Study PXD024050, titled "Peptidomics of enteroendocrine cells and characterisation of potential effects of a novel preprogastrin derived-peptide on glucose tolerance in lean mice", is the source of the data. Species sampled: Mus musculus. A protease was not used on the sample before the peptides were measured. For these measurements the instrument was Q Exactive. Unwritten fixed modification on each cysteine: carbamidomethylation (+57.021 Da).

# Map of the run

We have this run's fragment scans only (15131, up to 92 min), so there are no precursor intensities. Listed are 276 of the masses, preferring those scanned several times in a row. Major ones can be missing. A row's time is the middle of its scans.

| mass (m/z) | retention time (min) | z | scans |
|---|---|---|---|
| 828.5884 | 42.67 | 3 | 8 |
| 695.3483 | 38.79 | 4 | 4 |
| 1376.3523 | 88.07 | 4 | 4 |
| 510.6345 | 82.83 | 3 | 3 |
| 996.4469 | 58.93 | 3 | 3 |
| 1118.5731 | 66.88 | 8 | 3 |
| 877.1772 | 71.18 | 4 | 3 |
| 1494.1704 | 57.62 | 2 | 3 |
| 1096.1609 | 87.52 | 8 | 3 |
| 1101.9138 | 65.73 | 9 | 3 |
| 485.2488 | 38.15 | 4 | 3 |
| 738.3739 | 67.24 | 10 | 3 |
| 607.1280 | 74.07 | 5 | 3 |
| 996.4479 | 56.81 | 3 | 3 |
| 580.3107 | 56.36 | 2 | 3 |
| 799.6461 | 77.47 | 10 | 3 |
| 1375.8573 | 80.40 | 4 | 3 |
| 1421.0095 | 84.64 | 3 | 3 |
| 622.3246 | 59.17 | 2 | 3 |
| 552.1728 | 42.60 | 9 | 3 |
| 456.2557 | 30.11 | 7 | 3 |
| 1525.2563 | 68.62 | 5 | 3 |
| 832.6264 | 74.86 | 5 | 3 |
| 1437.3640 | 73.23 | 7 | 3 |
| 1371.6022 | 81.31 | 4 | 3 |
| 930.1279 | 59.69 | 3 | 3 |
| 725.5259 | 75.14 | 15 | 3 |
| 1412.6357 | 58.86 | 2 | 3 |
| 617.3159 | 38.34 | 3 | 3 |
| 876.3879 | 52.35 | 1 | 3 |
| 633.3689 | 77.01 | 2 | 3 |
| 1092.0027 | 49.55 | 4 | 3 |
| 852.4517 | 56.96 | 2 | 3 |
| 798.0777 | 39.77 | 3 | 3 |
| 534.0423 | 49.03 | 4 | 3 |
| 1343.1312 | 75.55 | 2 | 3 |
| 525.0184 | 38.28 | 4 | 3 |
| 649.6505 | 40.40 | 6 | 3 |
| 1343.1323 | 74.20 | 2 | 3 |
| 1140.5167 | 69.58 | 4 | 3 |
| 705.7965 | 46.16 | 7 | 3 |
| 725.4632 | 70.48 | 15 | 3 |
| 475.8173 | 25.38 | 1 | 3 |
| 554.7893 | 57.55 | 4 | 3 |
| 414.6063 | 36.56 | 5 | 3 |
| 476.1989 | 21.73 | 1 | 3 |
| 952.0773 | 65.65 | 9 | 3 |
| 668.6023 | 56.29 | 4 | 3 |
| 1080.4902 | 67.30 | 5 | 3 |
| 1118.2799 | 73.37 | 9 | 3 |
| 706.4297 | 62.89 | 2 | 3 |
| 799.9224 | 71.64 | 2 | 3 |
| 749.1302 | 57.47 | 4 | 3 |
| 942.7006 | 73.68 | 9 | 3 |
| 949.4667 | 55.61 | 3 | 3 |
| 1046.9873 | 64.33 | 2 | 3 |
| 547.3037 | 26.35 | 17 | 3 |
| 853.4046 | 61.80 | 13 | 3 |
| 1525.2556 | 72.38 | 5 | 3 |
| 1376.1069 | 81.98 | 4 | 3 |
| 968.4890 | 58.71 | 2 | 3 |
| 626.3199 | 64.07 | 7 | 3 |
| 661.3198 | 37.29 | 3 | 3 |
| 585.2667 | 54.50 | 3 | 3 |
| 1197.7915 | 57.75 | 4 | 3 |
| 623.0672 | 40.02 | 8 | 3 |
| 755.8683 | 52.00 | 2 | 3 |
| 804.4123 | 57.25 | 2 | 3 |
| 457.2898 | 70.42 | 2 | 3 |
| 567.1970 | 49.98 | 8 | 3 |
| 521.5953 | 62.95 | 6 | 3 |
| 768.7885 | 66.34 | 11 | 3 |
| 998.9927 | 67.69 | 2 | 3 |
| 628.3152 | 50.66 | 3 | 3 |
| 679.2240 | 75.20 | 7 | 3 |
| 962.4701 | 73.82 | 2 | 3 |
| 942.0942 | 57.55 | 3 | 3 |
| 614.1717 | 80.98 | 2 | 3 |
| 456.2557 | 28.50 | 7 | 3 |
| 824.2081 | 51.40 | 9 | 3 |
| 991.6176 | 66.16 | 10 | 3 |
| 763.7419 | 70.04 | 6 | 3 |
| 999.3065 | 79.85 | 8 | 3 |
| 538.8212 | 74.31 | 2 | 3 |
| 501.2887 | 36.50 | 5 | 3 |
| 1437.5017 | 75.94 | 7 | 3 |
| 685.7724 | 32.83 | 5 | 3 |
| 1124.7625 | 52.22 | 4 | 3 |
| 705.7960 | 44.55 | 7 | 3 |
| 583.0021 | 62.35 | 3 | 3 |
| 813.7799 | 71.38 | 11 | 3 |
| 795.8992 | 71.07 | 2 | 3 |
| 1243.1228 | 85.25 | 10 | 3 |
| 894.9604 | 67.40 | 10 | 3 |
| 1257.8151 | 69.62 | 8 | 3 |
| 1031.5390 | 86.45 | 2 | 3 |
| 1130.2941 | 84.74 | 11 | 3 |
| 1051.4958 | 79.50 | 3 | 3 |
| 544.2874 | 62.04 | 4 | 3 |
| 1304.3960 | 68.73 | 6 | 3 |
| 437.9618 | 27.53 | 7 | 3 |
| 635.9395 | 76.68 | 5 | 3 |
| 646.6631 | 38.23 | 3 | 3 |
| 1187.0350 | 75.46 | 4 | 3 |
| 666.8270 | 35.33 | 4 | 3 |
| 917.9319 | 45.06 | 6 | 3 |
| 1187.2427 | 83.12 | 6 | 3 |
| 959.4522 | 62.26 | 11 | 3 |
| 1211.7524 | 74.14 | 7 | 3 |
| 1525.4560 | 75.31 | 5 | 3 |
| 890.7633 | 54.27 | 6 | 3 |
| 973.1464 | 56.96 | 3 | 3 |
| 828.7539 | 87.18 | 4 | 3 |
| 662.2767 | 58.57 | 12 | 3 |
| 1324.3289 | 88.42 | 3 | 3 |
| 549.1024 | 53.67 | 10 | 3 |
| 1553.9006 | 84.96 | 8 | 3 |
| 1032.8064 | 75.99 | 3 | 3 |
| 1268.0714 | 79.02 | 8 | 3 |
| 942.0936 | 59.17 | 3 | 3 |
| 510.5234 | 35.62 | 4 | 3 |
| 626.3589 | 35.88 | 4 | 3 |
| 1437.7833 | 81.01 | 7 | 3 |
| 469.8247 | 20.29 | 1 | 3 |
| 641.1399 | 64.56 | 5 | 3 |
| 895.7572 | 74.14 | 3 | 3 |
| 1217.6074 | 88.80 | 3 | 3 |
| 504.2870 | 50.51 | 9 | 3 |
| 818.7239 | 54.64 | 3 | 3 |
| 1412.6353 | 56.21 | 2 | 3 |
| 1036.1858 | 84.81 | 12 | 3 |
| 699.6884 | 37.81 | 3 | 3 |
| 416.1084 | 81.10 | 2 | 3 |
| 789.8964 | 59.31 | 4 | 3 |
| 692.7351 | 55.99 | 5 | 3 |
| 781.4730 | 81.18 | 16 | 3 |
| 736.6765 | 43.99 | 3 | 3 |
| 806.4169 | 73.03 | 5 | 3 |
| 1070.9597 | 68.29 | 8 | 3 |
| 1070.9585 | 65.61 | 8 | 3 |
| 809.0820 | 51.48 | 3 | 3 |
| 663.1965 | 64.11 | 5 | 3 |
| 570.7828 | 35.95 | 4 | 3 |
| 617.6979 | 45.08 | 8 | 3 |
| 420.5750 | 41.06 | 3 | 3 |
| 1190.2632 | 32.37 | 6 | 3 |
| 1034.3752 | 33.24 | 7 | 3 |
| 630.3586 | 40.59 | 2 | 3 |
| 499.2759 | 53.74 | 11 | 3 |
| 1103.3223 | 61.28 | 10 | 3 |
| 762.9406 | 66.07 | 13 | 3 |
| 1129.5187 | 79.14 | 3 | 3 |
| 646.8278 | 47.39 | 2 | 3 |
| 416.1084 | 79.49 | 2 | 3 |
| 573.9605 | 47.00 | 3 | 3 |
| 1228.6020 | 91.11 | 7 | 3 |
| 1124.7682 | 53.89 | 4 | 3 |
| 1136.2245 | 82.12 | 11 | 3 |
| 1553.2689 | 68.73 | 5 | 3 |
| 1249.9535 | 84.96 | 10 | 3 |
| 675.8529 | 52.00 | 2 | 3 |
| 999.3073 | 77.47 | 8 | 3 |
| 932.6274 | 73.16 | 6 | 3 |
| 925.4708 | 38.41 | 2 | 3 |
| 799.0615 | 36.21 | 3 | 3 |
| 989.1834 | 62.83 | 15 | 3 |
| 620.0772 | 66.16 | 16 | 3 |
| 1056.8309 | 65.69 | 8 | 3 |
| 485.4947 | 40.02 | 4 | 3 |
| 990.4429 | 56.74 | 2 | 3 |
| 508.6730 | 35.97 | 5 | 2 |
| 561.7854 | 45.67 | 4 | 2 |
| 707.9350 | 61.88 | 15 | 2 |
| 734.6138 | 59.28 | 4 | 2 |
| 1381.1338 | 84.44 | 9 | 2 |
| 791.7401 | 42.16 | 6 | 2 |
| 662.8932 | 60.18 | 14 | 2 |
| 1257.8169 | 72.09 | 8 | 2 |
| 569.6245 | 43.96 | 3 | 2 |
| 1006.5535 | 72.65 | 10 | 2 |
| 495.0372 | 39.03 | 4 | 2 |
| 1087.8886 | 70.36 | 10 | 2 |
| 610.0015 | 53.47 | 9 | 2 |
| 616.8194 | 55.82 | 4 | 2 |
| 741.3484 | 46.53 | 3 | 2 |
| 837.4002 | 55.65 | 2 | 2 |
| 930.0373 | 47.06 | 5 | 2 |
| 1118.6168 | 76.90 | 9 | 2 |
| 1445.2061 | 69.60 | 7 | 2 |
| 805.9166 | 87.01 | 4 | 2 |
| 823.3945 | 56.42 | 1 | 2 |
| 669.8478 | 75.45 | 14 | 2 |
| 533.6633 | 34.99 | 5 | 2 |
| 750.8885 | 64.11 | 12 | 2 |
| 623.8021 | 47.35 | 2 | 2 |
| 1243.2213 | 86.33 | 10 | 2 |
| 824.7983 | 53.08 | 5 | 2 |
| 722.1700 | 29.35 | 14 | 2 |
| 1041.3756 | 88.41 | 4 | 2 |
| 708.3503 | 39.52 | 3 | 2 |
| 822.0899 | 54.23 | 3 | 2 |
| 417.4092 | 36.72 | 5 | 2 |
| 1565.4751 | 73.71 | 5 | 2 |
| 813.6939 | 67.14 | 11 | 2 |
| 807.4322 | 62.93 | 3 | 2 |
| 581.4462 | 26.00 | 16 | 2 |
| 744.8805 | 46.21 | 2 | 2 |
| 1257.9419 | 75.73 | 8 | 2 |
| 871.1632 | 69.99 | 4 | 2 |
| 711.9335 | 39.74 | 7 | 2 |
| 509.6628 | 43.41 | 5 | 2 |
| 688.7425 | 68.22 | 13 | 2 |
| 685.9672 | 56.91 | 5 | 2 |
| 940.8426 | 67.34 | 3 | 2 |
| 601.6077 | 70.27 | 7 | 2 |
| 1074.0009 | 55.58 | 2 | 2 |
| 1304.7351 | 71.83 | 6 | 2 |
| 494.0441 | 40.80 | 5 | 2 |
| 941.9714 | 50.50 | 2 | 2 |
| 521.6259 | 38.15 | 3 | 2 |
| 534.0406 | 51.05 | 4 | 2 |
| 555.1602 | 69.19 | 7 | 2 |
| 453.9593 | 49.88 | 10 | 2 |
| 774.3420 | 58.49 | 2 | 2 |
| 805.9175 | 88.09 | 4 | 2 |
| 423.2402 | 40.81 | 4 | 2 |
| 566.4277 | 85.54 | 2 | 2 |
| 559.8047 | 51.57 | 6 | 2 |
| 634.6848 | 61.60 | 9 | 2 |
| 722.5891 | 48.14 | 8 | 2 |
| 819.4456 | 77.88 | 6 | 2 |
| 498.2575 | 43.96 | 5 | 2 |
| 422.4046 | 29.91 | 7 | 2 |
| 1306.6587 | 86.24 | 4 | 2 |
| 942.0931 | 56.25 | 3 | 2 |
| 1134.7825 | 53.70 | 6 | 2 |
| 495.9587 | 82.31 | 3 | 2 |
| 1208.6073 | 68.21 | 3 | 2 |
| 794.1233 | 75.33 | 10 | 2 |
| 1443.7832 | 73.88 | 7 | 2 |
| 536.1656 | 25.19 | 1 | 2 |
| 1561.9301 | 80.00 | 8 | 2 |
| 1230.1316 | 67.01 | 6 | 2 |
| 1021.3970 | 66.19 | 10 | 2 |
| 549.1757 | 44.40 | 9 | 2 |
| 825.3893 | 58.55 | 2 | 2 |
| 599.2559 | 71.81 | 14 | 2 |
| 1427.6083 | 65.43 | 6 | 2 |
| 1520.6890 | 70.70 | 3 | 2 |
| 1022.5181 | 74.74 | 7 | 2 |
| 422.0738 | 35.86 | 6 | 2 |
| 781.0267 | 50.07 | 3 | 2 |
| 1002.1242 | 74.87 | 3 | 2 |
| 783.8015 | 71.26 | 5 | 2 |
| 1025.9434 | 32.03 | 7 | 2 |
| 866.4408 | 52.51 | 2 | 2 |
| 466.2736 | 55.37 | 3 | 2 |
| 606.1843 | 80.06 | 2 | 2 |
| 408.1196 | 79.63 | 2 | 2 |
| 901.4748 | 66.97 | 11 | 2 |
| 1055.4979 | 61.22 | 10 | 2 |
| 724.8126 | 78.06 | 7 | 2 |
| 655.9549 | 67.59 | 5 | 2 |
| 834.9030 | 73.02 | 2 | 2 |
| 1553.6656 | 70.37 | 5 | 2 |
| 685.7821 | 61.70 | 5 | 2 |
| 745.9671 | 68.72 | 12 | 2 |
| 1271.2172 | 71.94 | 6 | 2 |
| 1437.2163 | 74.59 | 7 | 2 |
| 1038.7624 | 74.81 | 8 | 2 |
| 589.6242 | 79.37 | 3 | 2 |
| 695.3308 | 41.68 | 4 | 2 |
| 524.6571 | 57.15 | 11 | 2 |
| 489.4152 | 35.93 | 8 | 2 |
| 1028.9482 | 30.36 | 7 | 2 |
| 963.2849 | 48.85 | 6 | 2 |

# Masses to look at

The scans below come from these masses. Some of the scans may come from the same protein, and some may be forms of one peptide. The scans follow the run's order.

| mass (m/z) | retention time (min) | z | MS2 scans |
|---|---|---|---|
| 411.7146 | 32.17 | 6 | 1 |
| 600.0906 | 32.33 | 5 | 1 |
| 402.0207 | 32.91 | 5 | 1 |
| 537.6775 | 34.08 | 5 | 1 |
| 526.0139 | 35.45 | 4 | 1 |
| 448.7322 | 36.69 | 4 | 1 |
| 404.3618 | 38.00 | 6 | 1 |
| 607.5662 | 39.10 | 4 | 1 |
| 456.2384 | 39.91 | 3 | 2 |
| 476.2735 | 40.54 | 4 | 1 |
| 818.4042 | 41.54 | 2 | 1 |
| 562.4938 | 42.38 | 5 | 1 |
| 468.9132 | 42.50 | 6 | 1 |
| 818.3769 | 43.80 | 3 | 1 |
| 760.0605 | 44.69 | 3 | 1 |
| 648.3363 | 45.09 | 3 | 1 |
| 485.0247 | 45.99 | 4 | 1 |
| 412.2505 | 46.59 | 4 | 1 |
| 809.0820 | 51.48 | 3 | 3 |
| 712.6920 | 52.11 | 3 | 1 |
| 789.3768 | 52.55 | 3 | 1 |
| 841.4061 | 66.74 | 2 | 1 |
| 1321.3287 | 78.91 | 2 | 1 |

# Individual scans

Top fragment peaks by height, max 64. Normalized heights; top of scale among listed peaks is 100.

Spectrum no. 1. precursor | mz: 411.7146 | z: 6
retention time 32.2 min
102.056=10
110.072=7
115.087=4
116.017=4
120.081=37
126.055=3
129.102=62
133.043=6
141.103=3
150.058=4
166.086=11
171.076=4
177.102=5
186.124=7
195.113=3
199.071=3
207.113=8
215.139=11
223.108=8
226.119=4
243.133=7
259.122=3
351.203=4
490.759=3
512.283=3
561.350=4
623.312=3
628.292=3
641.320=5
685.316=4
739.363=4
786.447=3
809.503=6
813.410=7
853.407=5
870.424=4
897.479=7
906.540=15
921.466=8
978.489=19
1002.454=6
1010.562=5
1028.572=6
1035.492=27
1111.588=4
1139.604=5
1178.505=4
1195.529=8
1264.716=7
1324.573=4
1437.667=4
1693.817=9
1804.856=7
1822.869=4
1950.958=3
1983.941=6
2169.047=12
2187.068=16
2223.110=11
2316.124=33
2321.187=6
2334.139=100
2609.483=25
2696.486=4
Top hit: IESGKKEGAKLECGGGRWGNKGF, probable, 90%
From: Aldehyde dehydrogenase 1A1 (Aldh1a1, P24549) (or a close relative)
Fragment ions:
- imm(E), 102.056
- imm(F), 120.081
- imm(C(cam)), 133.043
- y1, 166.086
- internal-GK, 186.124
- a2, 215.139
- y2, 223.108
- b2, 243.133
- y3, 351.203
- y8, 921.466
- y9, 978.489
- b10-H2O, 1010.562
- b10, 1028.572
- y11-NH3, 1178.505
- y11, 1195.529
- y12, 1324.573
- y13, 1437.667
- y16, 1693.817
- y17-H2O, 1804.856
- y17, 1822.869
- y18, 1950.958
- y21, 2223.110
- y22-H2O, 2334.139

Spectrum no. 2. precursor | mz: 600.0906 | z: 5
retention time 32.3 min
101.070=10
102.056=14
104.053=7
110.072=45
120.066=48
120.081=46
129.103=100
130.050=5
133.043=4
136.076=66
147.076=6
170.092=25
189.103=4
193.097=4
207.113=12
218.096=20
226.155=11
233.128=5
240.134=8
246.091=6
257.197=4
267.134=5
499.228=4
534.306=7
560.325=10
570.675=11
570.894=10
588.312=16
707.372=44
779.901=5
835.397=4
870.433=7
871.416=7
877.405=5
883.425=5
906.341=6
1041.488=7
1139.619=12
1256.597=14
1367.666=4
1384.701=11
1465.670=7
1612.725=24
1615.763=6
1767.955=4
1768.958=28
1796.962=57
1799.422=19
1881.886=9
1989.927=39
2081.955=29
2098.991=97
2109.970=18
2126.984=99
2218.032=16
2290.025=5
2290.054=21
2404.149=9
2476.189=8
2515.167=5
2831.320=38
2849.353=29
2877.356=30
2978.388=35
Top hit: NMKNYKGYEKKPYCNAHYPKQSFT, probable, 90%
From: LIM and SH3 domain protein 1 (Lasp1, Q61792)
Fragment ions:
- imm(Q), 101.070
- y1-H2O, 102.056
- imm(M), 104.053
- imm(H), 110.072
- y1, 120.066
- imm(F), 120.081
- imm(C(cam)), 133.043
- imm(Y), 136.076
- a2, 218.096
- internal-KP, 226.155
- b2, 246.091
- internal-KK, 257.197
- y2, 267.134
- internal-KNYK, 534.306
- internal-PKQSF, 588.312
- y6, 707.372
- y7, 870.433
- b10, 1256.597
- b11-NH3, 1367.666
- b11, 1384.701
- y13, 1612.725
- b16, 1989.927
- a17, 2098.991
- b17-NH3, 2109.970
- b17, 2126.984
- y18, 2218.032
- b18, 2290.054
- a23, 2849.353
- b23, 2877.356

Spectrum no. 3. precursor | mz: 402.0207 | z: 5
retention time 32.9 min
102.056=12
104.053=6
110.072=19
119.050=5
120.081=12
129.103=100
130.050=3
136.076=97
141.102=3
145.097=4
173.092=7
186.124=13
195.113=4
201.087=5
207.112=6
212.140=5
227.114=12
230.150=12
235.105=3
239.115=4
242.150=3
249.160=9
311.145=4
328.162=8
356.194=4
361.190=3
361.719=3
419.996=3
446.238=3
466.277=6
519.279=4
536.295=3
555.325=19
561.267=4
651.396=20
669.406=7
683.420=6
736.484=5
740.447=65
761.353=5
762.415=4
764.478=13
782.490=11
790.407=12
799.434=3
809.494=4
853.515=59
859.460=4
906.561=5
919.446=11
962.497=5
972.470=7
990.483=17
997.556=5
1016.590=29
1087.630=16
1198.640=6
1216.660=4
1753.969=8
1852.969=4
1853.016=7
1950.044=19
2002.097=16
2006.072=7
Top hit: TKMKETAEAYLGKKVTHA, confident, 98%
From: Endoplasmic reticulum chaperone BiP (Hspa5, P20029)
Fragment ions:
- imm(E), 102.056
- imm(M), 104.053
- imm(H), 110.072
- imm(Y), 136.076
- internal-TA-CO, 145.097
- internal-TA, 173.092
- internal-GK, 186.124
- internal-AE, 201.087
- b2-H2O, 212.140
- y2, 227.114
- b2, 230.150
- internal-TH, 239.115
- y3, 328.162
- y16 5+, 356.194
- b3, 361.190
- y7-H2O 2+, 361.719
- internal-KVTH, 466.277
- y5, 555.325
- y6, 683.420
- y7, 740.447
- a7, 762.415
- b7, 790.407
- y8, 853.515
- b8, 919.446
- a9, 962.497
- b9-H2O, 972.470
- b9, 990.483
- y9, 1016.590
- y10, 1087.630
- y11-H2O, 1198.640
- y11, 1216.660
- p, 2006.072

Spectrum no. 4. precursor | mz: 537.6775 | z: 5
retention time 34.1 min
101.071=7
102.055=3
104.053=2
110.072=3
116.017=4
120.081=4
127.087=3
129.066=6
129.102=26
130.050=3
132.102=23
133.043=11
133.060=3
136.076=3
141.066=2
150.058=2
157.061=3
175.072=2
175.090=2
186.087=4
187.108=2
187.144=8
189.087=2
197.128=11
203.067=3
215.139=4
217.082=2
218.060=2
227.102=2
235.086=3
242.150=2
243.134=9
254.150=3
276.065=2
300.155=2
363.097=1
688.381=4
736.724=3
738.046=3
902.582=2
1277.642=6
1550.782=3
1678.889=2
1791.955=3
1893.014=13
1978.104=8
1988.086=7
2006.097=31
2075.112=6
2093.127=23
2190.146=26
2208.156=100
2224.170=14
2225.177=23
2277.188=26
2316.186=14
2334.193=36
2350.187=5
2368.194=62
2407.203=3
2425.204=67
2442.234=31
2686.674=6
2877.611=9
Top hit: AMERFGSRNGKTSKKITISDCGQL, probable, 90%
From: Peptidyl-prolyl cis-trans isomerase A (Ppia, P17742)
Fragment ions:
- imm(Q), 101.071
- imm(E), 102.055
- imm(M), 104.053
- imm(F), 120.081
- y1, 132.102
- imm(C(cam)), 133.043
- internal-SD-CO, 175.072
- a2, 175.090
- internal-GQ, 186.087
- internal-IT-CO, 187.144
- internal-TS, 189.087
- internal-IT-H2O, 197.128
- internal-SD, 203.067
- internal-IT, 215.139
- internal-CG, 218.060
- y2-H2O, 242.150
- y2-NH3, 243.134
- internal-DC, 276.065
- y3-NH3, 300.155
- internal-SDC, 363.097
- b20 3+, 736.724
- b14, 1550.782
- b15, 1678.889
- b16, 1791.955
- b17, 1893.014
- a18, 1978.104
- b18-H2O, 1988.086
- b18, 2006.097
- b19-H2O, 2075.112
- b19, 2093.127
- b20-H2O, 2190.146
- b20, 2208.156
- b21-H2O, 2350.187
- b21, 2368.194
- b22-H2O, 2407.203
- b22, 2425.204

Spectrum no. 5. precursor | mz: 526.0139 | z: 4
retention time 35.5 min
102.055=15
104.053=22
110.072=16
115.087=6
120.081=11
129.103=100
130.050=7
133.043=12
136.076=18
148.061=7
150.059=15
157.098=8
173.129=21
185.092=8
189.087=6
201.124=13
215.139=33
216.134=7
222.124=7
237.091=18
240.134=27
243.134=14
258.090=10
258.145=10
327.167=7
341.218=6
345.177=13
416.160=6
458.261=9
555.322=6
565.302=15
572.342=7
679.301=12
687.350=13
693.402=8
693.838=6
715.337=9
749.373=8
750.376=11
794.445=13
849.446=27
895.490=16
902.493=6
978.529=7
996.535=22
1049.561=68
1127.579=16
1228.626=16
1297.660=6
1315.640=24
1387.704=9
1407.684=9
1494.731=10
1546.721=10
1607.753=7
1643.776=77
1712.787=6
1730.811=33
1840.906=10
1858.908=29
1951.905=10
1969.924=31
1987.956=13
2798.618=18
Top hit: LEKSPCASTMTTTKSKLSM, confident, 99%
From: V-set and immunoglobulin domain-containing protein 2 (Vsig2, Q9Z109)
Fragment ions:
- imm(E), 102.055
- imm(M), 104.053
- imm(C(cam)), 133.043
- y1, 150.059
- internal-SP-CO, 157.098
- internal-LS-CO, 173.129
- internal-SP, 185.092
- internal-ST, 189.087
- internal-LS, 201.124
- a2, 215.139
- internal-KS, 216.134
- y2, 237.091
- internal-EK-H2O, 240.134
- b2, 243.134
- internal-PC, 258.090
- internal-EK, 258.145
- internal-EKS-H2O, 327.167
- internal-EKS, 345.177
- internal-SPCA, 416.160
- b4, 458.261
- y5, 565.302
- a6, 687.350
- y6, 693.402
- b6, 715.337
- y7, 794.445
- y8, 895.490
- y9-H2O, 978.529
- y9, 996.535
- y10, 1127.579
- y11, 1228.626
- y12-H2O, 1297.660
- y14, 1546.721
- y15, 1643.776
- y16-H2O, 1712.787
- y16, 1730.811
- y17-H2O, 1840.906
- y17, 1858.908
- y18-H2O, 1969.924
- y18, 1987.956

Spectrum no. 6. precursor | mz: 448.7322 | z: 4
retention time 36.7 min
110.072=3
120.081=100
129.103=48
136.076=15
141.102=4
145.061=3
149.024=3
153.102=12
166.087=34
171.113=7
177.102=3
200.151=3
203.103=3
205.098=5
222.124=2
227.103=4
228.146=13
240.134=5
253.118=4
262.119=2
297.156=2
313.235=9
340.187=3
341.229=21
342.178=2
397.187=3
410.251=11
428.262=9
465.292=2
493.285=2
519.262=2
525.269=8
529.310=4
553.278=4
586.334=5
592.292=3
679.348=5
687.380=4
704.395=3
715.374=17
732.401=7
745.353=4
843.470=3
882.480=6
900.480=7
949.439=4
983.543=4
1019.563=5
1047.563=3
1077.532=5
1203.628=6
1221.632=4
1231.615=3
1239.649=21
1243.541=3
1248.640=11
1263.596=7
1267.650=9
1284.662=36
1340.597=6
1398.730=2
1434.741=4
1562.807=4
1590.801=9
Top hit: RALSTGEKGFGYKGSSF, confident, 99%
From: Peptidyl-prolyl cis-trans isomerase A (Ppia, P17742)
Fragment ions:
- imm(F), 120.081
- imm(Y), 136.076
- internal-GS, 145.061
- y1, 166.087
- internal-GF-CO, 177.102
- a2, 200.151
- internal-GF, 205.098
- b2, 228.146
- y2, 253.118
- internal-GFG, 262.119
- a3, 313.235
- b3, 341.229
- b4-H2O, 410.251
- b4, 428.262
- y5, 525.269
- b5, 529.310
- b6, 586.334
- a7, 687.380
- b7, 715.374
- y7, 745.353
- b8, 843.470
- b9-H2O, 882.480
- b9, 900.480
- y9, 949.439
- a10, 1019.563
- b10, 1047.563
- y10, 1077.532
- a12, 1239.649
- y12, 1263.596
- b12, 1267.650
- b14-H2O, 1434.741

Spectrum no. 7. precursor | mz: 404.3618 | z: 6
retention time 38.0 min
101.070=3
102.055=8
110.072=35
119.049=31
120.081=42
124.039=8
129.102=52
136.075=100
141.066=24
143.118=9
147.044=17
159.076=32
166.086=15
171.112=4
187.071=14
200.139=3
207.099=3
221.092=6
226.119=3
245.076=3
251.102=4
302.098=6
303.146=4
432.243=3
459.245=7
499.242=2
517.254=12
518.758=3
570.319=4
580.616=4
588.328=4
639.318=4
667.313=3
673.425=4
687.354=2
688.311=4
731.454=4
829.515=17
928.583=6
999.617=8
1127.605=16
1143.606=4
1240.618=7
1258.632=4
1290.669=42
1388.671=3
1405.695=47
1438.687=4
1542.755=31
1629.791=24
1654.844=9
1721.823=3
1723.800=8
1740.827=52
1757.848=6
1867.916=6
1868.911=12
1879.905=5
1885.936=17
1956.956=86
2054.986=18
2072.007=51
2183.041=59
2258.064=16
Top hit: YGEDAKQSHDYGRIINDRHF, confident, 99%
From: Aldehyde dehydrogenase, dimeric NADP-preferring (Aldh3a1, P47739)
Fragment ions:
- imm(Q), 101.070
- imm(E), 102.055
- imm(H), 110.072
- imm(F), 120.081
- imm(Y), 136.075
- internal-GE-CO, 159.076
- y1, 166.086
- internal-GE, 187.071
- internal-AK, 200.139
- b2, 221.092
- internal-ED, 245.076
- internal-GED, 302.098
- y2, 303.146
- y3, 459.245
- y5, 688.311
- y9, 1127.605
- y10, 1290.669
- y11-NH3, 1388.671
- y11, 1405.695
- y12, 1542.755
- y13, 1629.791
- y14-NH3, 1740.827
- y14, 1757.848
- y15-H2O, 1867.916
- y15-NH3, 1868.911
- y15, 1885.936
- y17-NH3, 2054.986
- y17, 2072.007
- y18-H2O, 2183.041
- y19, 2258.064

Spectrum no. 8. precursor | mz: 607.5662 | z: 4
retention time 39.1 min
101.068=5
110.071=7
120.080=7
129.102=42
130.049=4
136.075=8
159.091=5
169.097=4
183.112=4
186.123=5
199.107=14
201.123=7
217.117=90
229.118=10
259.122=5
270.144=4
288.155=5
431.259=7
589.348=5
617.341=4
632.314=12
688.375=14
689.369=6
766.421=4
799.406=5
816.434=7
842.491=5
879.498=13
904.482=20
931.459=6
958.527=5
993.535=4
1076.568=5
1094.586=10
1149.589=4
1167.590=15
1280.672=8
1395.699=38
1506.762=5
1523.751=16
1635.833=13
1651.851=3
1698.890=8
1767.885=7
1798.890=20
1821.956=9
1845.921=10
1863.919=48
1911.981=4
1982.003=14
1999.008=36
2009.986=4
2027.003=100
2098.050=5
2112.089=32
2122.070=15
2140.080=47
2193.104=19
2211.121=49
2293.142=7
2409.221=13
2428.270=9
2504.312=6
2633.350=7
Top hit: IDSKKVAHGGTWDQPSRYIAPT, confident, 99%
From: Aldehyde dehydrogenase, dimeric NADP-preferring (Aldh3a1, P47739)
Fragment ions:
- imm(H), 110.071
- imm(Y), 136.075
- imm(W), 159.091
- internal-AP, 169.097
- y2-H2O, 199.107
- a2, 201.123
- y2, 217.117
- b2, 229.118
- y3-H2O, 270.144
- y3, 288.155
- internal-PSRYI, 617.341
- internal-PSRYIA, 688.375
- b8, 879.498
- y8, 904.482
- b10, 993.535
- b11-H2O, 1076.568
- b11, 1094.586
- b12, 1280.672
- b13, 1395.699
- b14, 1523.751
- b17-H2O, 1845.921
- b17, 1863.919
- a18, 1999.008
- b18-NH3, 2009.986
- b18, 2027.003
- y19, 2112.089
- b19-H2O, 2122.070
- b19, 2140.080
- b20-H2O, 2193.104
- b20, 2211.121

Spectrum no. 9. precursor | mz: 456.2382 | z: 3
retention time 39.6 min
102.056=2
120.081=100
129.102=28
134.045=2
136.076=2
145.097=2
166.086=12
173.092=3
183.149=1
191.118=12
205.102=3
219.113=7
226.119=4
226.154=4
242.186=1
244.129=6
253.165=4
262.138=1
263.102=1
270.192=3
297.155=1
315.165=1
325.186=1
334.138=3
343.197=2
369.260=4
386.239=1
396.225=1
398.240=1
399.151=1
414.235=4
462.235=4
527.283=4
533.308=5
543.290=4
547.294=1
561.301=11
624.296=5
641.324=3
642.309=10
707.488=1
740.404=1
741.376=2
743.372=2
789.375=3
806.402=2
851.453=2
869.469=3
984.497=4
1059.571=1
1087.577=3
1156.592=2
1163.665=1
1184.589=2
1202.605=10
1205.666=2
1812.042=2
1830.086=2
Top hit: FADKVPKTAENF, confident, 99%
From: Peptidyl-prolyl cis-trans isomerase A (Ppia, P17742)
Fragment ions:
- imm(E), 102.056
- imm(F), 120.081
- internal-TA-CO, 145.097
- y1, 166.086
- internal-TA, 173.092
- a2, 191.118
- b2, 219.113
- internal-PK, 226.154
- internal-DK, 244.129
- y2-NH3, 263.102
- internal-ADK, 315.165
- b3, 334.138
- internal-DKV, 343.197
- internal-PKTA, 398.240
- internal-ADKV, 414.235
- b4, 462.235
- internal-PKTAE, 527.283
- a5, 533.308
- b5-H2O, 543.290
- b5, 561.301
- b6-NH3, 641.324
- y7-NH3, 789.375
- y7, 806.402
- b10, 1087.577
- b11-NH3, 1184.589
- y11-NH3, 1202.605

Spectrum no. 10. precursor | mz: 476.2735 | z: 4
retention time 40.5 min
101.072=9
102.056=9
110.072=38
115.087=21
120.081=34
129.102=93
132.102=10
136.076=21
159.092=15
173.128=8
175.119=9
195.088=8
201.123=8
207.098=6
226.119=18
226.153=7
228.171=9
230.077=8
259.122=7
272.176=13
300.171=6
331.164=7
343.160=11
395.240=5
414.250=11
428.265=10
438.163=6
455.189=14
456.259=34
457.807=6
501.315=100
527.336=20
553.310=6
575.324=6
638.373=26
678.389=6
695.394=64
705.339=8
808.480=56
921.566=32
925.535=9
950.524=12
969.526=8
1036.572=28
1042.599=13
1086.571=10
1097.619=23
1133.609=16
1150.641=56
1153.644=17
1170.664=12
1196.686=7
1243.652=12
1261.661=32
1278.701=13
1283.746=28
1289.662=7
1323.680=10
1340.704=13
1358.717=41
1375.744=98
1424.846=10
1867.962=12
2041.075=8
Top hit: VKWLPQNDLLGHPKTR, confident, 99%
From: UDP-glucuronosyltransferase 1A7 (Ugt1a7, Q6ZQM8) (or a close relative)
Fragment ions:
- imm(Q), 101.072
- imm(H), 110.072
- imm(W), 159.092
- y1, 175.119
- internal-GH, 195.088
- internal-PQ, 226.119
- internal-PK, 226.153
- b2, 228.171
- internal-ND, 230.077
- internal-WL-CO, 272.176
- internal-WL, 300.171
- internal-NDL, 343.160
- b3, 414.250
- internal-KWL, 428.265
- internal-PQND, 455.189
- y4, 501.315
- b4, 527.336
- y5, 638.373
- y6, 695.394
- y7, 808.480
- y8, 921.566
- y10-NH3, 1133.609
- y10, 1150.641
- y11-NH3, 1261.661
- y11, 1278.701
- y12-NH3, 1358.717
- y12, 1375.744

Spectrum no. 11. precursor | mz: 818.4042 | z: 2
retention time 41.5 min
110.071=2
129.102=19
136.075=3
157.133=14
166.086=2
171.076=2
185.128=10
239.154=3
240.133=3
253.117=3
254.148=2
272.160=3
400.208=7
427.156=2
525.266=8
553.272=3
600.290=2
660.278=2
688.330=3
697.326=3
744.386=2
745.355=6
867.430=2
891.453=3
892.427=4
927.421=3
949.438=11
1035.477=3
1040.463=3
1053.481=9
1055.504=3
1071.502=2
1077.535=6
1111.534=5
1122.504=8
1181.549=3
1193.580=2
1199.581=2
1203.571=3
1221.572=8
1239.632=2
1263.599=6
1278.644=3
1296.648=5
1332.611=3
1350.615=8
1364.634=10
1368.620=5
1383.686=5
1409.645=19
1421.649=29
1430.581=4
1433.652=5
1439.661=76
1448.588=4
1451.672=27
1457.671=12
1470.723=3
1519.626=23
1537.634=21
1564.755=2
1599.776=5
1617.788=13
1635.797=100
Relative to scan 6, the neutral mass is about 156.11 Da lighter. Shared peaks include scan 6's y1, y2, y5, y7, y9, y10 and y12. Moved by the same mass: that scan's b3 to 185.128 (b2 here), b4 to 272.160 (b3 here), b9 to 744.386 (b8 here), b10 to 891.453 (b9 here), b12 to 1111.534 (b11 here).
Top hit: ALSTGEKGFGYKGSSF, confident, 99%
From: Peptidyl-prolyl cis-trans isomerase A (Ppia, P17742)
Fragment ions:
- imm(Y), 136.075
- a2, 157.133
- y1, 166.086
- b2, 185.128
- y2, 253.117
- b3-H2O, 254.148
- b3, 272.160
- y5, 525.266
- y6, 688.330
- b8, 744.386
- y7, 745.355
- b9, 891.453
- y8, 892.427
- y9, 949.438
- y10, 1077.535
- b11, 1111.534
- b12, 1239.632
- y12, 1263.599
- b13-H2O, 1278.644
- b13, 1296.648
- y13, 1364.634
- b14, 1383.686
- y14-H2O, 1433.652
- y14, 1451.672
- b15, 1470.723
- y15, 1564.755
- p, 1635.797

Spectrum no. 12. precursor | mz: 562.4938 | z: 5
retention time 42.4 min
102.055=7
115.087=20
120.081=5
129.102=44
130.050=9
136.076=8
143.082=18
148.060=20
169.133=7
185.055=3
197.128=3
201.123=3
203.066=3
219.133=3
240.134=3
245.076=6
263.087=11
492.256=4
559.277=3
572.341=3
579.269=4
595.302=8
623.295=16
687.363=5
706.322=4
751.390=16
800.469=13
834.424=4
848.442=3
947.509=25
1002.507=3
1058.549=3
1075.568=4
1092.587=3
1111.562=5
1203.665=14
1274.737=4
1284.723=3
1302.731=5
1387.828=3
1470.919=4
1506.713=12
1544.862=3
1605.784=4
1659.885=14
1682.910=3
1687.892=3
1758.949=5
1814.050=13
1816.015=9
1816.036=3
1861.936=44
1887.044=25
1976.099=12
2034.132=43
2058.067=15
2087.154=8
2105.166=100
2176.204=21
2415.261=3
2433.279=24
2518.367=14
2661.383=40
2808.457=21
Top hit: FRSTMKPVQKVLEDSDLKKSDIDE, confident, 99%
From: Endoplasmic reticulum chaperone BiP (Hspa5, P20029)
Fragment ions:
- imm(E), 102.055
- imm(F), 120.081
- y1-H2O, 130.050
- y1, 148.060
- internal-PV-CO, 169.133
- internal-DS-H2O, 185.055
- internal-PV, 197.128
- internal-DS, 203.066
- y2-H2O, 245.076
- y2, 263.087
- b4, 492.256
- a5, 595.302
- b5, 623.295
- y6, 706.322
- b6, 751.390
- y7, 834.424
- b7, 848.442
- b8, 947.509
- b9-NH3, 1058.549
- b9, 1075.568
- b10, 1203.665
- a11, 1274.737
- b11-H2O, 1284.723
- b11, 1302.731
- y13, 1506.713
- b13, 1544.862
- y14, 1605.784
- b14, 1659.885
- b16, 1861.936
- y18, 2058.067
- b21-H2O, 2415.261
- b21, 2433.279
- b23, 2661.383

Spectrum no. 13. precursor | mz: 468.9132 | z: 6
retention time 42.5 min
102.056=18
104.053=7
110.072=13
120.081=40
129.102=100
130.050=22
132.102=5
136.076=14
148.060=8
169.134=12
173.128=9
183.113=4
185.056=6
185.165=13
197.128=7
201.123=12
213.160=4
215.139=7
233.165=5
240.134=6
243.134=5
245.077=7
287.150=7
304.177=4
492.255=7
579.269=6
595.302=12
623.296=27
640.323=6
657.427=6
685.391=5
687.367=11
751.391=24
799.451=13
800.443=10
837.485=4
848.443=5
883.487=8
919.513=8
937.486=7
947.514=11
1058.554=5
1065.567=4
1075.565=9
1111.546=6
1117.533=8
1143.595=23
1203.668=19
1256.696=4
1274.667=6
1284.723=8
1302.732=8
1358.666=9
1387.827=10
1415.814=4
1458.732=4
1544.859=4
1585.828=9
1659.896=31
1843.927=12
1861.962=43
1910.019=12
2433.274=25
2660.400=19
The same neutral mass as scan 12, at another charge and at about the same time. The peaks in common include that scan's b8, b9, b10, b11, b13, b14, b21 and y1.
Top hit: FRSTMKPVQKVLEDSDLKKSDIDE, confident, 99%
From: Endoplasmic reticulum chaperone BiP (Hspa5, P20029)
Fragment ions:
- imm(E), 102.056
- imm(M), 104.053
- imm(F), 120.081
- y1-H2O, 130.050
- y1, 148.060
- internal-PV-CO, 169.134
- internal-VL-CO, 185.165
- internal-PV, 197.128
- internal-VL, 213.160
- internal-LE-CO, 215.139
- internal-LE, 243.134
- y2-H2O, 245.077
- b2-NH3, 287.150
- b2, 304.177
- b4, 492.255
- a5, 595.302
- b5, 623.296
- b6, 751.391
- b7, 848.443
- a8, 919.513
- b8, 947.514
- b9, 1075.565
- b10, 1203.668
- b11-H2O, 1284.723
- b11, 1302.732
- a12, 1387.827
- b12, 1415.814
- b13, 1544.859
- b14, 1659.896
- b16-H2O, 1843.927
- b21, 2433.274

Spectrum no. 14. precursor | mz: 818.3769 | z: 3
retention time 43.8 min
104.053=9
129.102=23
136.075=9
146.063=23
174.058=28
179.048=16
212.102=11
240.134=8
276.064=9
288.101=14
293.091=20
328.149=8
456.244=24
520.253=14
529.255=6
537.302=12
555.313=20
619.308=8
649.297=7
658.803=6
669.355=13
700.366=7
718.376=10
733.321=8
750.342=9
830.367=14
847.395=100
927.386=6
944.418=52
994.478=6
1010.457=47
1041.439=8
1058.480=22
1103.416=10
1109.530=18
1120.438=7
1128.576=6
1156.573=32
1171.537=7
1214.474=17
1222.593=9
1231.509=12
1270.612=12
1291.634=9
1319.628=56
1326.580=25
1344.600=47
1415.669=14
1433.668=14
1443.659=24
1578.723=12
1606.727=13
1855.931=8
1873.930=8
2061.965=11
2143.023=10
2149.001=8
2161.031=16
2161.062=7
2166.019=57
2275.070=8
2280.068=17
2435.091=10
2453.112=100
Top hit: (ac)-MNPNCARCGKIVYPTEKVNC, confident, 99%
From: LIM and SH3 domain protein 1 (Lasp1, Q61792)
Fragment ions:
- imm(M), 104.053
- imm(Y), 136.075
- a1, 146.063
- b1, 174.058
- y1, 179.048
- internal-NP, 212.102
- y2-NH3, 276.064
- b2, 288.101
- y2, 293.091
- internal-PTE, 328.149
- internal-PTEK, 456.244
- y4, 520.253
- internal-PTEKV, 555.313
- y5, 649.297
- internal-PTEKVN, 669.355
- y6-NH3, 733.321
- y6, 750.342
- y7-NH3, 830.367
- y7, 847.395
- y8, 1010.457
- b9, 1103.416
- y9, 1109.530
- b10-NH3, 1214.474
- b10, 1231.509
- b11-H2O, 1326.580
- b11, 1344.600
- a12, 1415.669
- b12, 1443.659
- a13, 1578.723
- b13, 1606.727
- b17, 2061.965
- b18-H2O, 2143.023
- y18-NH3, 2149.001
- b18, 2161.031
- y18, 2166.019
- b19, 2275.070
- y19, 2280.068
- p, 2453.112

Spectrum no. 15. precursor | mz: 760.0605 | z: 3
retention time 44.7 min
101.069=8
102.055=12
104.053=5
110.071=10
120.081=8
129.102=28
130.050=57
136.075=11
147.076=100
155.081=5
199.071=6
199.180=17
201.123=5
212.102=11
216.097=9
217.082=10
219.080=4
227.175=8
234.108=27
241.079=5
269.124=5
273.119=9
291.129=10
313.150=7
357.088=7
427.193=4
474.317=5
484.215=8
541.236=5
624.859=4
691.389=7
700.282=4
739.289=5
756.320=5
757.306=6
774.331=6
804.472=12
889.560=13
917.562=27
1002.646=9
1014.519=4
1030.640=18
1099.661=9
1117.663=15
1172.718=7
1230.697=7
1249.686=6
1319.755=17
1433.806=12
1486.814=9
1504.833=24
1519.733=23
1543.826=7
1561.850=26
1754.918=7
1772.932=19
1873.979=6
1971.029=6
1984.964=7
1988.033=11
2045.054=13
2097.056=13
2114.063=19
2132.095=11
Top hit: ILKHTGPGILSMANAGPNTNGSQ, confident, 99%
From: Peptidyl-prolyl cis-trans isomerase A (Ppia, P17742)
Fragment ions:
- imm(M), 104.053
- imm(H), 110.071
- y1-NH3, 130.050
- y1, 147.076
- internal-GP, 155.081
- a2, 199.180
- internal-LS, 201.123
- internal-PN, 212.102
- y2-H2O, 216.097
- y2-NH3, 217.082
- internal-SM, 219.080
- b2, 227.175
- y2, 234.108
- internal-GPN, 269.124
- y3-H2O, 273.119
- y3, 291.129
- internal-PNT, 313.150
- internal-PNTN, 427.193
- b4-H2O, 474.317
- internal-PNTNG, 484.215
- b12 2+, 624.859
- y7-NH3, 700.282
- y8-H2O, 756.320
- y8-NH3, 757.306
- y8, 774.331
- b8, 804.472
- a9, 889.560
- b9, 917.562
- a10, 1002.646
- b21-NH3 2+, 1014.519
- b10, 1030.640
- b11-H2O, 1099.661
- b11, 1117.663
- b12-H2O, 1230.697
- b13, 1319.755
- b15-H2O, 1486.814
- b15, 1504.833
- b16-H2O, 1543.826
- b16, 1561.850
- b18-H2O, 1754.918
- b18, 1772.932
- b19, 1873.979
- b20, 1988.033
- b21, 2045.054
- b22-H2O, 2114.063
- b22, 2132.095

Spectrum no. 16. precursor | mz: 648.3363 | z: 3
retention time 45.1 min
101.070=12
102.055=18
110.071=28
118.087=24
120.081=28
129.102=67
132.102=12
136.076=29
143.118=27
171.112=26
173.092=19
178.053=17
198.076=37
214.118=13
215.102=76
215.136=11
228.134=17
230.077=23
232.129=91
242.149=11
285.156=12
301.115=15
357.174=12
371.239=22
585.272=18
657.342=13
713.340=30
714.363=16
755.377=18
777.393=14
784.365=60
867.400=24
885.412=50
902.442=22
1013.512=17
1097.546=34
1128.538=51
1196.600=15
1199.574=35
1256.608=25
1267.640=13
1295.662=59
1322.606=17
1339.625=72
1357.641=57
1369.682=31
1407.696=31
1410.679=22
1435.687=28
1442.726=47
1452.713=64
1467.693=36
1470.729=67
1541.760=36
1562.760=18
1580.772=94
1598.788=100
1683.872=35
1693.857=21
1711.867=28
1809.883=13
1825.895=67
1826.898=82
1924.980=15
Top hit: NDAQRQATKDAGTIAGLNV, confident, 99%
From: Endoplasmic reticulum chaperone BiP (Hspa5, P20029)
Fragment ions:
- imm(Q), 101.070
- y1, 118.087
- internal-GL-CO, 143.118
- internal-GL, 171.112
- internal-AT, 173.092
- y2-H2O, 214.118
- y2-NH3, 215.102
- internal-LN, 228.134
- b2, 230.077
- y2, 232.129
- internal-IAG, 242.149
- internal-GLN, 285.156
- b3, 301.115
- b6 2+, 357.174
- b5, 585.272
- b6, 713.340
- b7, 784.365
- b8-H2O, 867.400
- b8, 885.412
- b9, 1013.512
- b10, 1128.538
- b11, 1199.574
- b12, 1256.608
- b13-H2O, 1339.625
- b13, 1357.641
- a14, 1442.726
- b14-H2O, 1452.713
- b14, 1470.729
- b15, 1541.760
- b16-H2O, 1580.772
- b16, 1598.788
- a17, 1683.872
- b17-H2O, 1693.857
- b17, 1711.867
- b18, 1825.895
- b18 iso1, 1826.898

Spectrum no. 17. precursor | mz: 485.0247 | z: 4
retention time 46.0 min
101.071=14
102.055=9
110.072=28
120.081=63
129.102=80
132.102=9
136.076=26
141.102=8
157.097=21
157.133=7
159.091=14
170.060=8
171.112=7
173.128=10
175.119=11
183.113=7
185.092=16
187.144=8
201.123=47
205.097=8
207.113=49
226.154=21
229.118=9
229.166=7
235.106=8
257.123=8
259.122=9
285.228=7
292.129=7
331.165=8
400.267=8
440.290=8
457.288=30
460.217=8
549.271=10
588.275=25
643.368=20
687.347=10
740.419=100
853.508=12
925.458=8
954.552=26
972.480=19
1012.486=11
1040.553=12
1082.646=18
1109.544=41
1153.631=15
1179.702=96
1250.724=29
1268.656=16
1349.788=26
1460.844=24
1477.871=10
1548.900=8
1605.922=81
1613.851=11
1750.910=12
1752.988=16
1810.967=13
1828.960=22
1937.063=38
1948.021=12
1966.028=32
Top hit: PSFGAQVAPKTLPWGPKR, confident, 99%
From: Vigilin (Hdlbp, Q8VDJ3)
Fragment ions:
- imm(Q), 101.071
- imm(F), 120.081
- a2, 157.097
- imm(W), 159.091
- internal-VA, 171.112
- y1, 175.119
- b2, 185.092
- internal-FG, 205.097
- internal-SF-CO, 207.113
- internal-PK, 226.154
- internal-SF, 235.106
- internal-GAQ, 257.123
- internal-SFG, 292.129
- y3, 400.267
- internal-PKTL, 440.290
- y4, 457.288
- b5, 460.217
- b6, 588.275
- y5, 643.368
- b7, 687.347
- y6, 740.419
- y7, 853.508
- y8, 954.552
- y9, 1082.646
- y10, 1179.702
- y13-NH3, 1460.844
- y13, 1477.871
- y14, 1548.900
- y15, 1605.922
- y16, 1752.988
- p, 1937.063

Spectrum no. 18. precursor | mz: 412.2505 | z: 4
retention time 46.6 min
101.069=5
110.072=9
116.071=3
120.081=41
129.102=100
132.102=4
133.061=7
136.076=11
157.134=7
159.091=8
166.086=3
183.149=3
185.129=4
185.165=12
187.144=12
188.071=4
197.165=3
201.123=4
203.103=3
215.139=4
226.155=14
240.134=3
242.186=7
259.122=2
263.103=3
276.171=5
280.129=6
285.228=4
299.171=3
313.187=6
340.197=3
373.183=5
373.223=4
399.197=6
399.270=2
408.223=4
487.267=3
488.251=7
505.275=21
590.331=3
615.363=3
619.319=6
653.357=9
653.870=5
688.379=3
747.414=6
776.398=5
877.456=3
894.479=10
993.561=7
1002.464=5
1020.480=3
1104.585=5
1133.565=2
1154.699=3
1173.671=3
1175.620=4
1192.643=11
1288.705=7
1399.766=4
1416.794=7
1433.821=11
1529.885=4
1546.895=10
Top hit: VLKIAQVFKNPKFN, confident, 99%
From: Chymotrypsinogen B (Ctrb1, Q9CR35)
Fragment ions:
- imm(Q), 101.069
- imm(F), 120.081
- y1, 133.061
- internal-IA-CO, 157.134
- internal-IA, 185.129
- a2, 185.165
- internal-PK, 226.155
- internal-LK, 242.186
- y2-NH3, 263.103
- internal-FK, 276.171
- y2, 280.129
- internal-AQV, 299.171
- internal-IAQ, 313.187
- internal-KNP, 340.197
- internal-PKF, 373.223
- y3, 408.223
- y4-H2O, 487.267
- y4-NH3, 488.251
- y4, 505.275
- y5, 619.319
- y6, 747.414
- y7-NH3, 877.456
- y7, 894.479
- y9-NH3, 1104.585
- y10-NH3, 1175.620
- y10, 1192.643
- y11-NH3, 1288.705
- y12-NH3, 1416.794
- y12, 1433.821
- y13-NH3, 1529.885
- y13, 1546.895

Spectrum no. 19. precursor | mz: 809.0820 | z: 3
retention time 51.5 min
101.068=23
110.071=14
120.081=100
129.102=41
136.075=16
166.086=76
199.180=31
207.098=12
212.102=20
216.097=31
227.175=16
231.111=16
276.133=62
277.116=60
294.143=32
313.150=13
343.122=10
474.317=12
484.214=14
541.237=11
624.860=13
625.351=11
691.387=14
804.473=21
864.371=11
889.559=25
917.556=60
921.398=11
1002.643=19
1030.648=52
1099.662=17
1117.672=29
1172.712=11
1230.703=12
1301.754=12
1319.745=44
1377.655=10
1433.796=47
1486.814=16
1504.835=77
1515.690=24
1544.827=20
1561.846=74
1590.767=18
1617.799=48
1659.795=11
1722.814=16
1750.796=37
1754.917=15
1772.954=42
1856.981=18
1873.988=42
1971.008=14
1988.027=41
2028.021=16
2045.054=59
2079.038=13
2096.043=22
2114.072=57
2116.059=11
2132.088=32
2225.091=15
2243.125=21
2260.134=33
Relative to scan 15, the neutral mass is about 147.06 Da heavier. Recurring here: scan 15's b13, b15, b16, b18, b19, b20, b21 and b22. Shifted by that mass: scan 15's y1 to 294.143 (y2 here), y8 to 921.398 (y9 here).
Top hit: ILKHTGPGILSMANAGPNTNGSQF, confident, 99%
From: Peptidyl-prolyl cis-trans isomerase A (Ppia, P17742)
Fragment ions:
- imm(H), 110.071
- imm(F), 120.081
- y1, 166.086
- a2, 199.180
- internal-PN, 212.102
- internal-NT, 216.097
- b2, 227.175
- y2-H2O, 276.133
- y2-NH3, 277.116
- y2, 294.143
- internal-PNT, 313.150
- b4-H2O, 474.317
- internal-PNTNG, 484.214
- b12 2+, 624.860
- b8, 804.473
- y8, 864.371
- a9, 889.559
- b9, 917.556
- y9, 921.398
- a10, 1002.643
- b10, 1030.648
- b11-H2O, 1099.662
- b11, 1117.672
- b12-H2O, 1230.703
- b13-H2O, 1301.754
- b13, 1319.745
- b14, 1433.796
- b15-H2O, 1486.814
- b15, 1504.835
- b16-NH3, 1544.827
- b16, 1561.846
- b18-H2O, 1754.917
- b18, 1772.954
- b19-NH3, 1856.981
- b19, 1873.988
- b20-NH3, 1971.008
- b20, 1988.027
- b21-NH3, 2028.021
- b21, 2045.054
- b22-H2O, 2114.072
- b22, 2132.088
- b23-NH3, 2243.125
- b23, 2260.134

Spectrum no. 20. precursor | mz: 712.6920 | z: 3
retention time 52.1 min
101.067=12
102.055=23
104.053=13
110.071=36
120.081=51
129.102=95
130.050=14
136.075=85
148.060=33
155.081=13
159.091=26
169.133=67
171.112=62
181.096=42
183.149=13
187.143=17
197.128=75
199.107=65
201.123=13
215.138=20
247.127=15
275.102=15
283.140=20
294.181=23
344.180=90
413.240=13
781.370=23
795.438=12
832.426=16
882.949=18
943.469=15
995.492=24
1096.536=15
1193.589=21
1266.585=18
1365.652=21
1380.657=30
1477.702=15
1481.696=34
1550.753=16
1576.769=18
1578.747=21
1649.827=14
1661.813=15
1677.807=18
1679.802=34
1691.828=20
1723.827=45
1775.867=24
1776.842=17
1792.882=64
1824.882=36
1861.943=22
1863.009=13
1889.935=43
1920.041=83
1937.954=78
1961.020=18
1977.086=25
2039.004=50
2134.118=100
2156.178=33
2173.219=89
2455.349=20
Top hit: PTITPREPWDGKDGELPVE, confident, 99%
From: Protein disulfide-isomerase A6 (Pdia6, Q922R8)
Fragment ions:
- imm(E), 102.055
- y1-H2O, 130.050
- y1, 148.060
- imm(W), 159.091
- a2, 171.112
- b2-H2O, 181.096
- b2, 199.107
- y2, 247.127
- b3-H2O, 294.181
- y3, 344.180
- b4, 413.240
- b7, 795.438
- y9, 943.469
- b10, 1193.589
- b14, 1550.753
- b15, 1679.802
- y15, 1723.827
- b16-NH3, 1775.867
- b16, 1792.882
- y16, 1824.882
- a17, 1861.943
- b17, 1889.935
- y17, 1937.954
- y18, 2039.004

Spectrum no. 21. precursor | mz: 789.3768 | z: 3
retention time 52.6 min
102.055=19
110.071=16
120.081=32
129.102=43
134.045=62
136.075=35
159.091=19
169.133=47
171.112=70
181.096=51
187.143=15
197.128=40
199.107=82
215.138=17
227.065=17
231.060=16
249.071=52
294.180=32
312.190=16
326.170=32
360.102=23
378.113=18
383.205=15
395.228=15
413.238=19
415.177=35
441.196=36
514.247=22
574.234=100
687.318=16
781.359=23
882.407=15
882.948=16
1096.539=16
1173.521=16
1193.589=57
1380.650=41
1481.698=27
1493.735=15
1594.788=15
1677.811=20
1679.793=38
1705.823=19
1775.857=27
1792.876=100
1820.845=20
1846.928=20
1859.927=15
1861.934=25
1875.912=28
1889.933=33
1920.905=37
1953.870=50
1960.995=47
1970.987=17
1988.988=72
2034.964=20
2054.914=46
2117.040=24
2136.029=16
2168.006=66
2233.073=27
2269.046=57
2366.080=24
Compared with scan 20, this peptide measures about 230.05 Da heavier. The peaks in common include scan 20's b2, b4, b10, b15, b16 and b17. Shifted by that mass: that scan's y1 to 378.113 (y3 here), y3 to 574.234 (y5 here), y9 to 1173.521 (y11 here), y15 to 1953.870 (y17 here), y16 to 2054.914 (y18 here).
Top hit: PTITPREPWDGKDGELPVEDD, confident, 99%
From: Protein disulfide-isomerase A6 (Pdia6, Q922R8)
Fragment ions:
- imm(E), 102.055
- y1, 134.045
- imm(W), 159.091
- internal-PV-CO, 169.133
- a2, 171.112
- b2-H2O, 181.096
- internal-TI-CO, 187.143
- internal-PV, 197.128
- b2, 199.107
- internal-TI, 215.138
- y2-H2O, 231.060
- y2, 249.071
- b3-H2O, 294.180
- b3, 312.190
- internal-PVE, 326.170
- y3-H2O, 360.102
- y3, 378.113
- internal-PRE, 383.205
- b4-H2O, 395.228
- b4, 413.238
- internal-DGEL, 415.177
- internal-PVED, 441.196
- y5, 574.234
- y6, 687.318
- internal-PREPWD, 781.359
- y11, 1173.521
- b10, 1193.589
- b13, 1493.735
- b15, 1679.793
- b16-NH3, 1775.857
- b16, 1792.876
- a17, 1861.934
- b17, 1889.933
- y17, 1953.870
- a18, 1960.995
- b18-H2O, 1970.987
- b18, 1988.988
- y18, 2054.914
- y19, 2168.006
- b20, 2233.073
- y20, 2269.046

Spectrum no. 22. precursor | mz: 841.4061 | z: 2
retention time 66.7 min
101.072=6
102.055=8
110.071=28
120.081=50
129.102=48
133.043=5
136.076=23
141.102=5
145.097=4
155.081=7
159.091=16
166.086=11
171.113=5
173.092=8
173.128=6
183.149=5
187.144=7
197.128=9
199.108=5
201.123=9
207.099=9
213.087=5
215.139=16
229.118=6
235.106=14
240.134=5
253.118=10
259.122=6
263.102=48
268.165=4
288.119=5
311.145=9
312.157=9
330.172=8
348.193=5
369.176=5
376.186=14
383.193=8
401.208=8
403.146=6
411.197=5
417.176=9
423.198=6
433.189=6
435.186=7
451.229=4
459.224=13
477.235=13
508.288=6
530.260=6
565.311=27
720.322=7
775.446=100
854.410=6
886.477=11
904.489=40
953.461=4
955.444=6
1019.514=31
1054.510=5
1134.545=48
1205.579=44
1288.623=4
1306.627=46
Top hit: FDITADDEPLGRVSF, confident, 99%
From: Peptidyl-prolyl cis-trans isomerase A (Ppia, P17742)
Fragment ions:
- imm(E), 102.055
- imm(F), 120.081
- internal-TA-CO, 145.097
- internal-TA-H2O, 155.081
- y1, 166.086
- internal-LG, 171.113
- internal-TA, 173.092
- internal-IT-CO, 187.144
- internal-IT-H2O, 197.128
- internal-DI-CO, 201.123
- internal-IT, 215.139
- internal-DI, 229.118
- a2, 235.106
- y2, 253.118
- b2, 263.102
- internal-PLG, 268.165
- internal-TAD, 288.119
- a3, 348.193
- b3, 376.186
- internal-TADD, 403.146
- b4-H2O, 459.224
- b4, 477.235
- y4, 508.288
- b5-H2O, 530.260
- y5, 565.311
- y7, 775.446
- y8-H2O, 886.477
- y8, 904.489
- y9, 1019.514
- y10, 1134.545
- y11, 1205.579
- y12-H2O, 1288.623
- y12, 1306.627

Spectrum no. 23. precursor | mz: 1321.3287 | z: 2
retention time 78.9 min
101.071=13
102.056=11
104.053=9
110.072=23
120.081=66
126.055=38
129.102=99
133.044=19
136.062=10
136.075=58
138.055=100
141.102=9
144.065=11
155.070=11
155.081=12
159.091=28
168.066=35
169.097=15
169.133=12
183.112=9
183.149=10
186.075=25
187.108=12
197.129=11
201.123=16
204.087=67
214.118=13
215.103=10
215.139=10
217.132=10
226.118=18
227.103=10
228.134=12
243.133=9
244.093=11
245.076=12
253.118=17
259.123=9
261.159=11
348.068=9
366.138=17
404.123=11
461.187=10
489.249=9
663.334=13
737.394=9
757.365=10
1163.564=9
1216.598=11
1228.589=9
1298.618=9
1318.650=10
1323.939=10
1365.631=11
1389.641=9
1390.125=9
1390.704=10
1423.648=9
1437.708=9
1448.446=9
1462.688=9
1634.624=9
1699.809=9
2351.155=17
Top hit: unassigned

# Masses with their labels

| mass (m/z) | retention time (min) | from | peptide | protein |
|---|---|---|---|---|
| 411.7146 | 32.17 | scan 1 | IESGKKEGAKLECGGGRWGNKGF | Aldh1a1 (or a close relative) |
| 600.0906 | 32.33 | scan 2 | NMKNYKGYEKKPYCNAHYPKQSFT | Lasp1 |
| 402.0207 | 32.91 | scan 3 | TKMKETAEAYLGKKVTHA | Hspa5 |
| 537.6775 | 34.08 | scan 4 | AMERFGSRNGKTSKKITISDCGQL | Ppia |
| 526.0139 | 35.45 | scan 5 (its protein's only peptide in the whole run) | LEKSPCASTMTTTKSKLSM | Vsig2 (rests on one peptide) |
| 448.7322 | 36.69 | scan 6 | RALSTGEKGFGYKGSSF | Ppia |
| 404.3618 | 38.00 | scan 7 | YGEDAKQSHDYGRIINDRHF | Aldh3a1 |
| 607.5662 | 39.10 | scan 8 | IDSKKVAHGGTWDQPSRYIAPT | Aldh3a1 |
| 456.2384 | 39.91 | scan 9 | FADKVPKTAENF | Ppia |
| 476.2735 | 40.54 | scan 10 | VKWLPQNDLLGHPKTR | Ugt1a7 (or a close relative) |
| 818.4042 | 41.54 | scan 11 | ALSTGEKGFGYKGSSF | Ppia |
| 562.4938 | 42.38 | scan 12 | FRSTMKPVQKVLEDSDLKKSDIDE | Hspa5 |
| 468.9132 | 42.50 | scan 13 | FRSTMKPVQKVLEDSDLKKSDIDE | Hspa5 |
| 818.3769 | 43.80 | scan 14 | (ac)-MNPNCARCGKIVYPTEKVNC | Lasp1 |
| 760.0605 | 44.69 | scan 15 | ILKHTGPGILSMANAGPNTNGSQ | Ppia |
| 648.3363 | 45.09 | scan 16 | NDAQRQATKDAGTIAGLNV | Hspa5 |
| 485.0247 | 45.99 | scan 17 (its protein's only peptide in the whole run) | PSFGAQVAPKTLPWGPKR | Hdlbp (rests on one peptide) |
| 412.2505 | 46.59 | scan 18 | VLKIAQVFKNPKFN | Ctrb1 |
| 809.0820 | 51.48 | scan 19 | ILKHTGPGILSMANAGPNTNGSQF | Ppia |
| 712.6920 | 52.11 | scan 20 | PTITPREPWDGKDGELPVE | Pdia6 |
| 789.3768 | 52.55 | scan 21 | PTITPREPWDGKDGELPVEDD | Pdia6 |
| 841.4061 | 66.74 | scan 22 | FDITADDEPLGRVSF | Ppia |
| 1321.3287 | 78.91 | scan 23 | unknown | - |

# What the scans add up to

- Scans 2 and 14: 2 peptides of LIM and SH3 domain protein 1 (Lasp1, Q61792). These scans cover residues 1-20 and 40-63 of its 263 residues.
- Scans 3, 12, 13 and 16: 3 peptides of Endoplasmic reticulum chaperone BiP (Hspa5, P20029). These scans cover residues 152-169, 178-196 and 336-359 of its 655 residues.
- Scans 4, 6, 9, 11, 15, 19 and 22: 7 peptides of Peptidyl-prolyl cis-trans isomerase A (Ppia, P17742). These scans cover residues 8-22, 25-53, 89-112 and 141-164 of its 164 residues.
- Scans 7 and 8: 2 peptides of Aldehyde dehydrogenase, dimeric NADP-preferring (Aldh3a1, P47739). These scans cover residues 272-291 and 298-319 of its 453 residues.
- Scans 20 and 21: 2 peptides of Protein disulfide-isomerase A6 (Pdia6, Q922R8). These scans cover residues 404-424 of its 440 residues.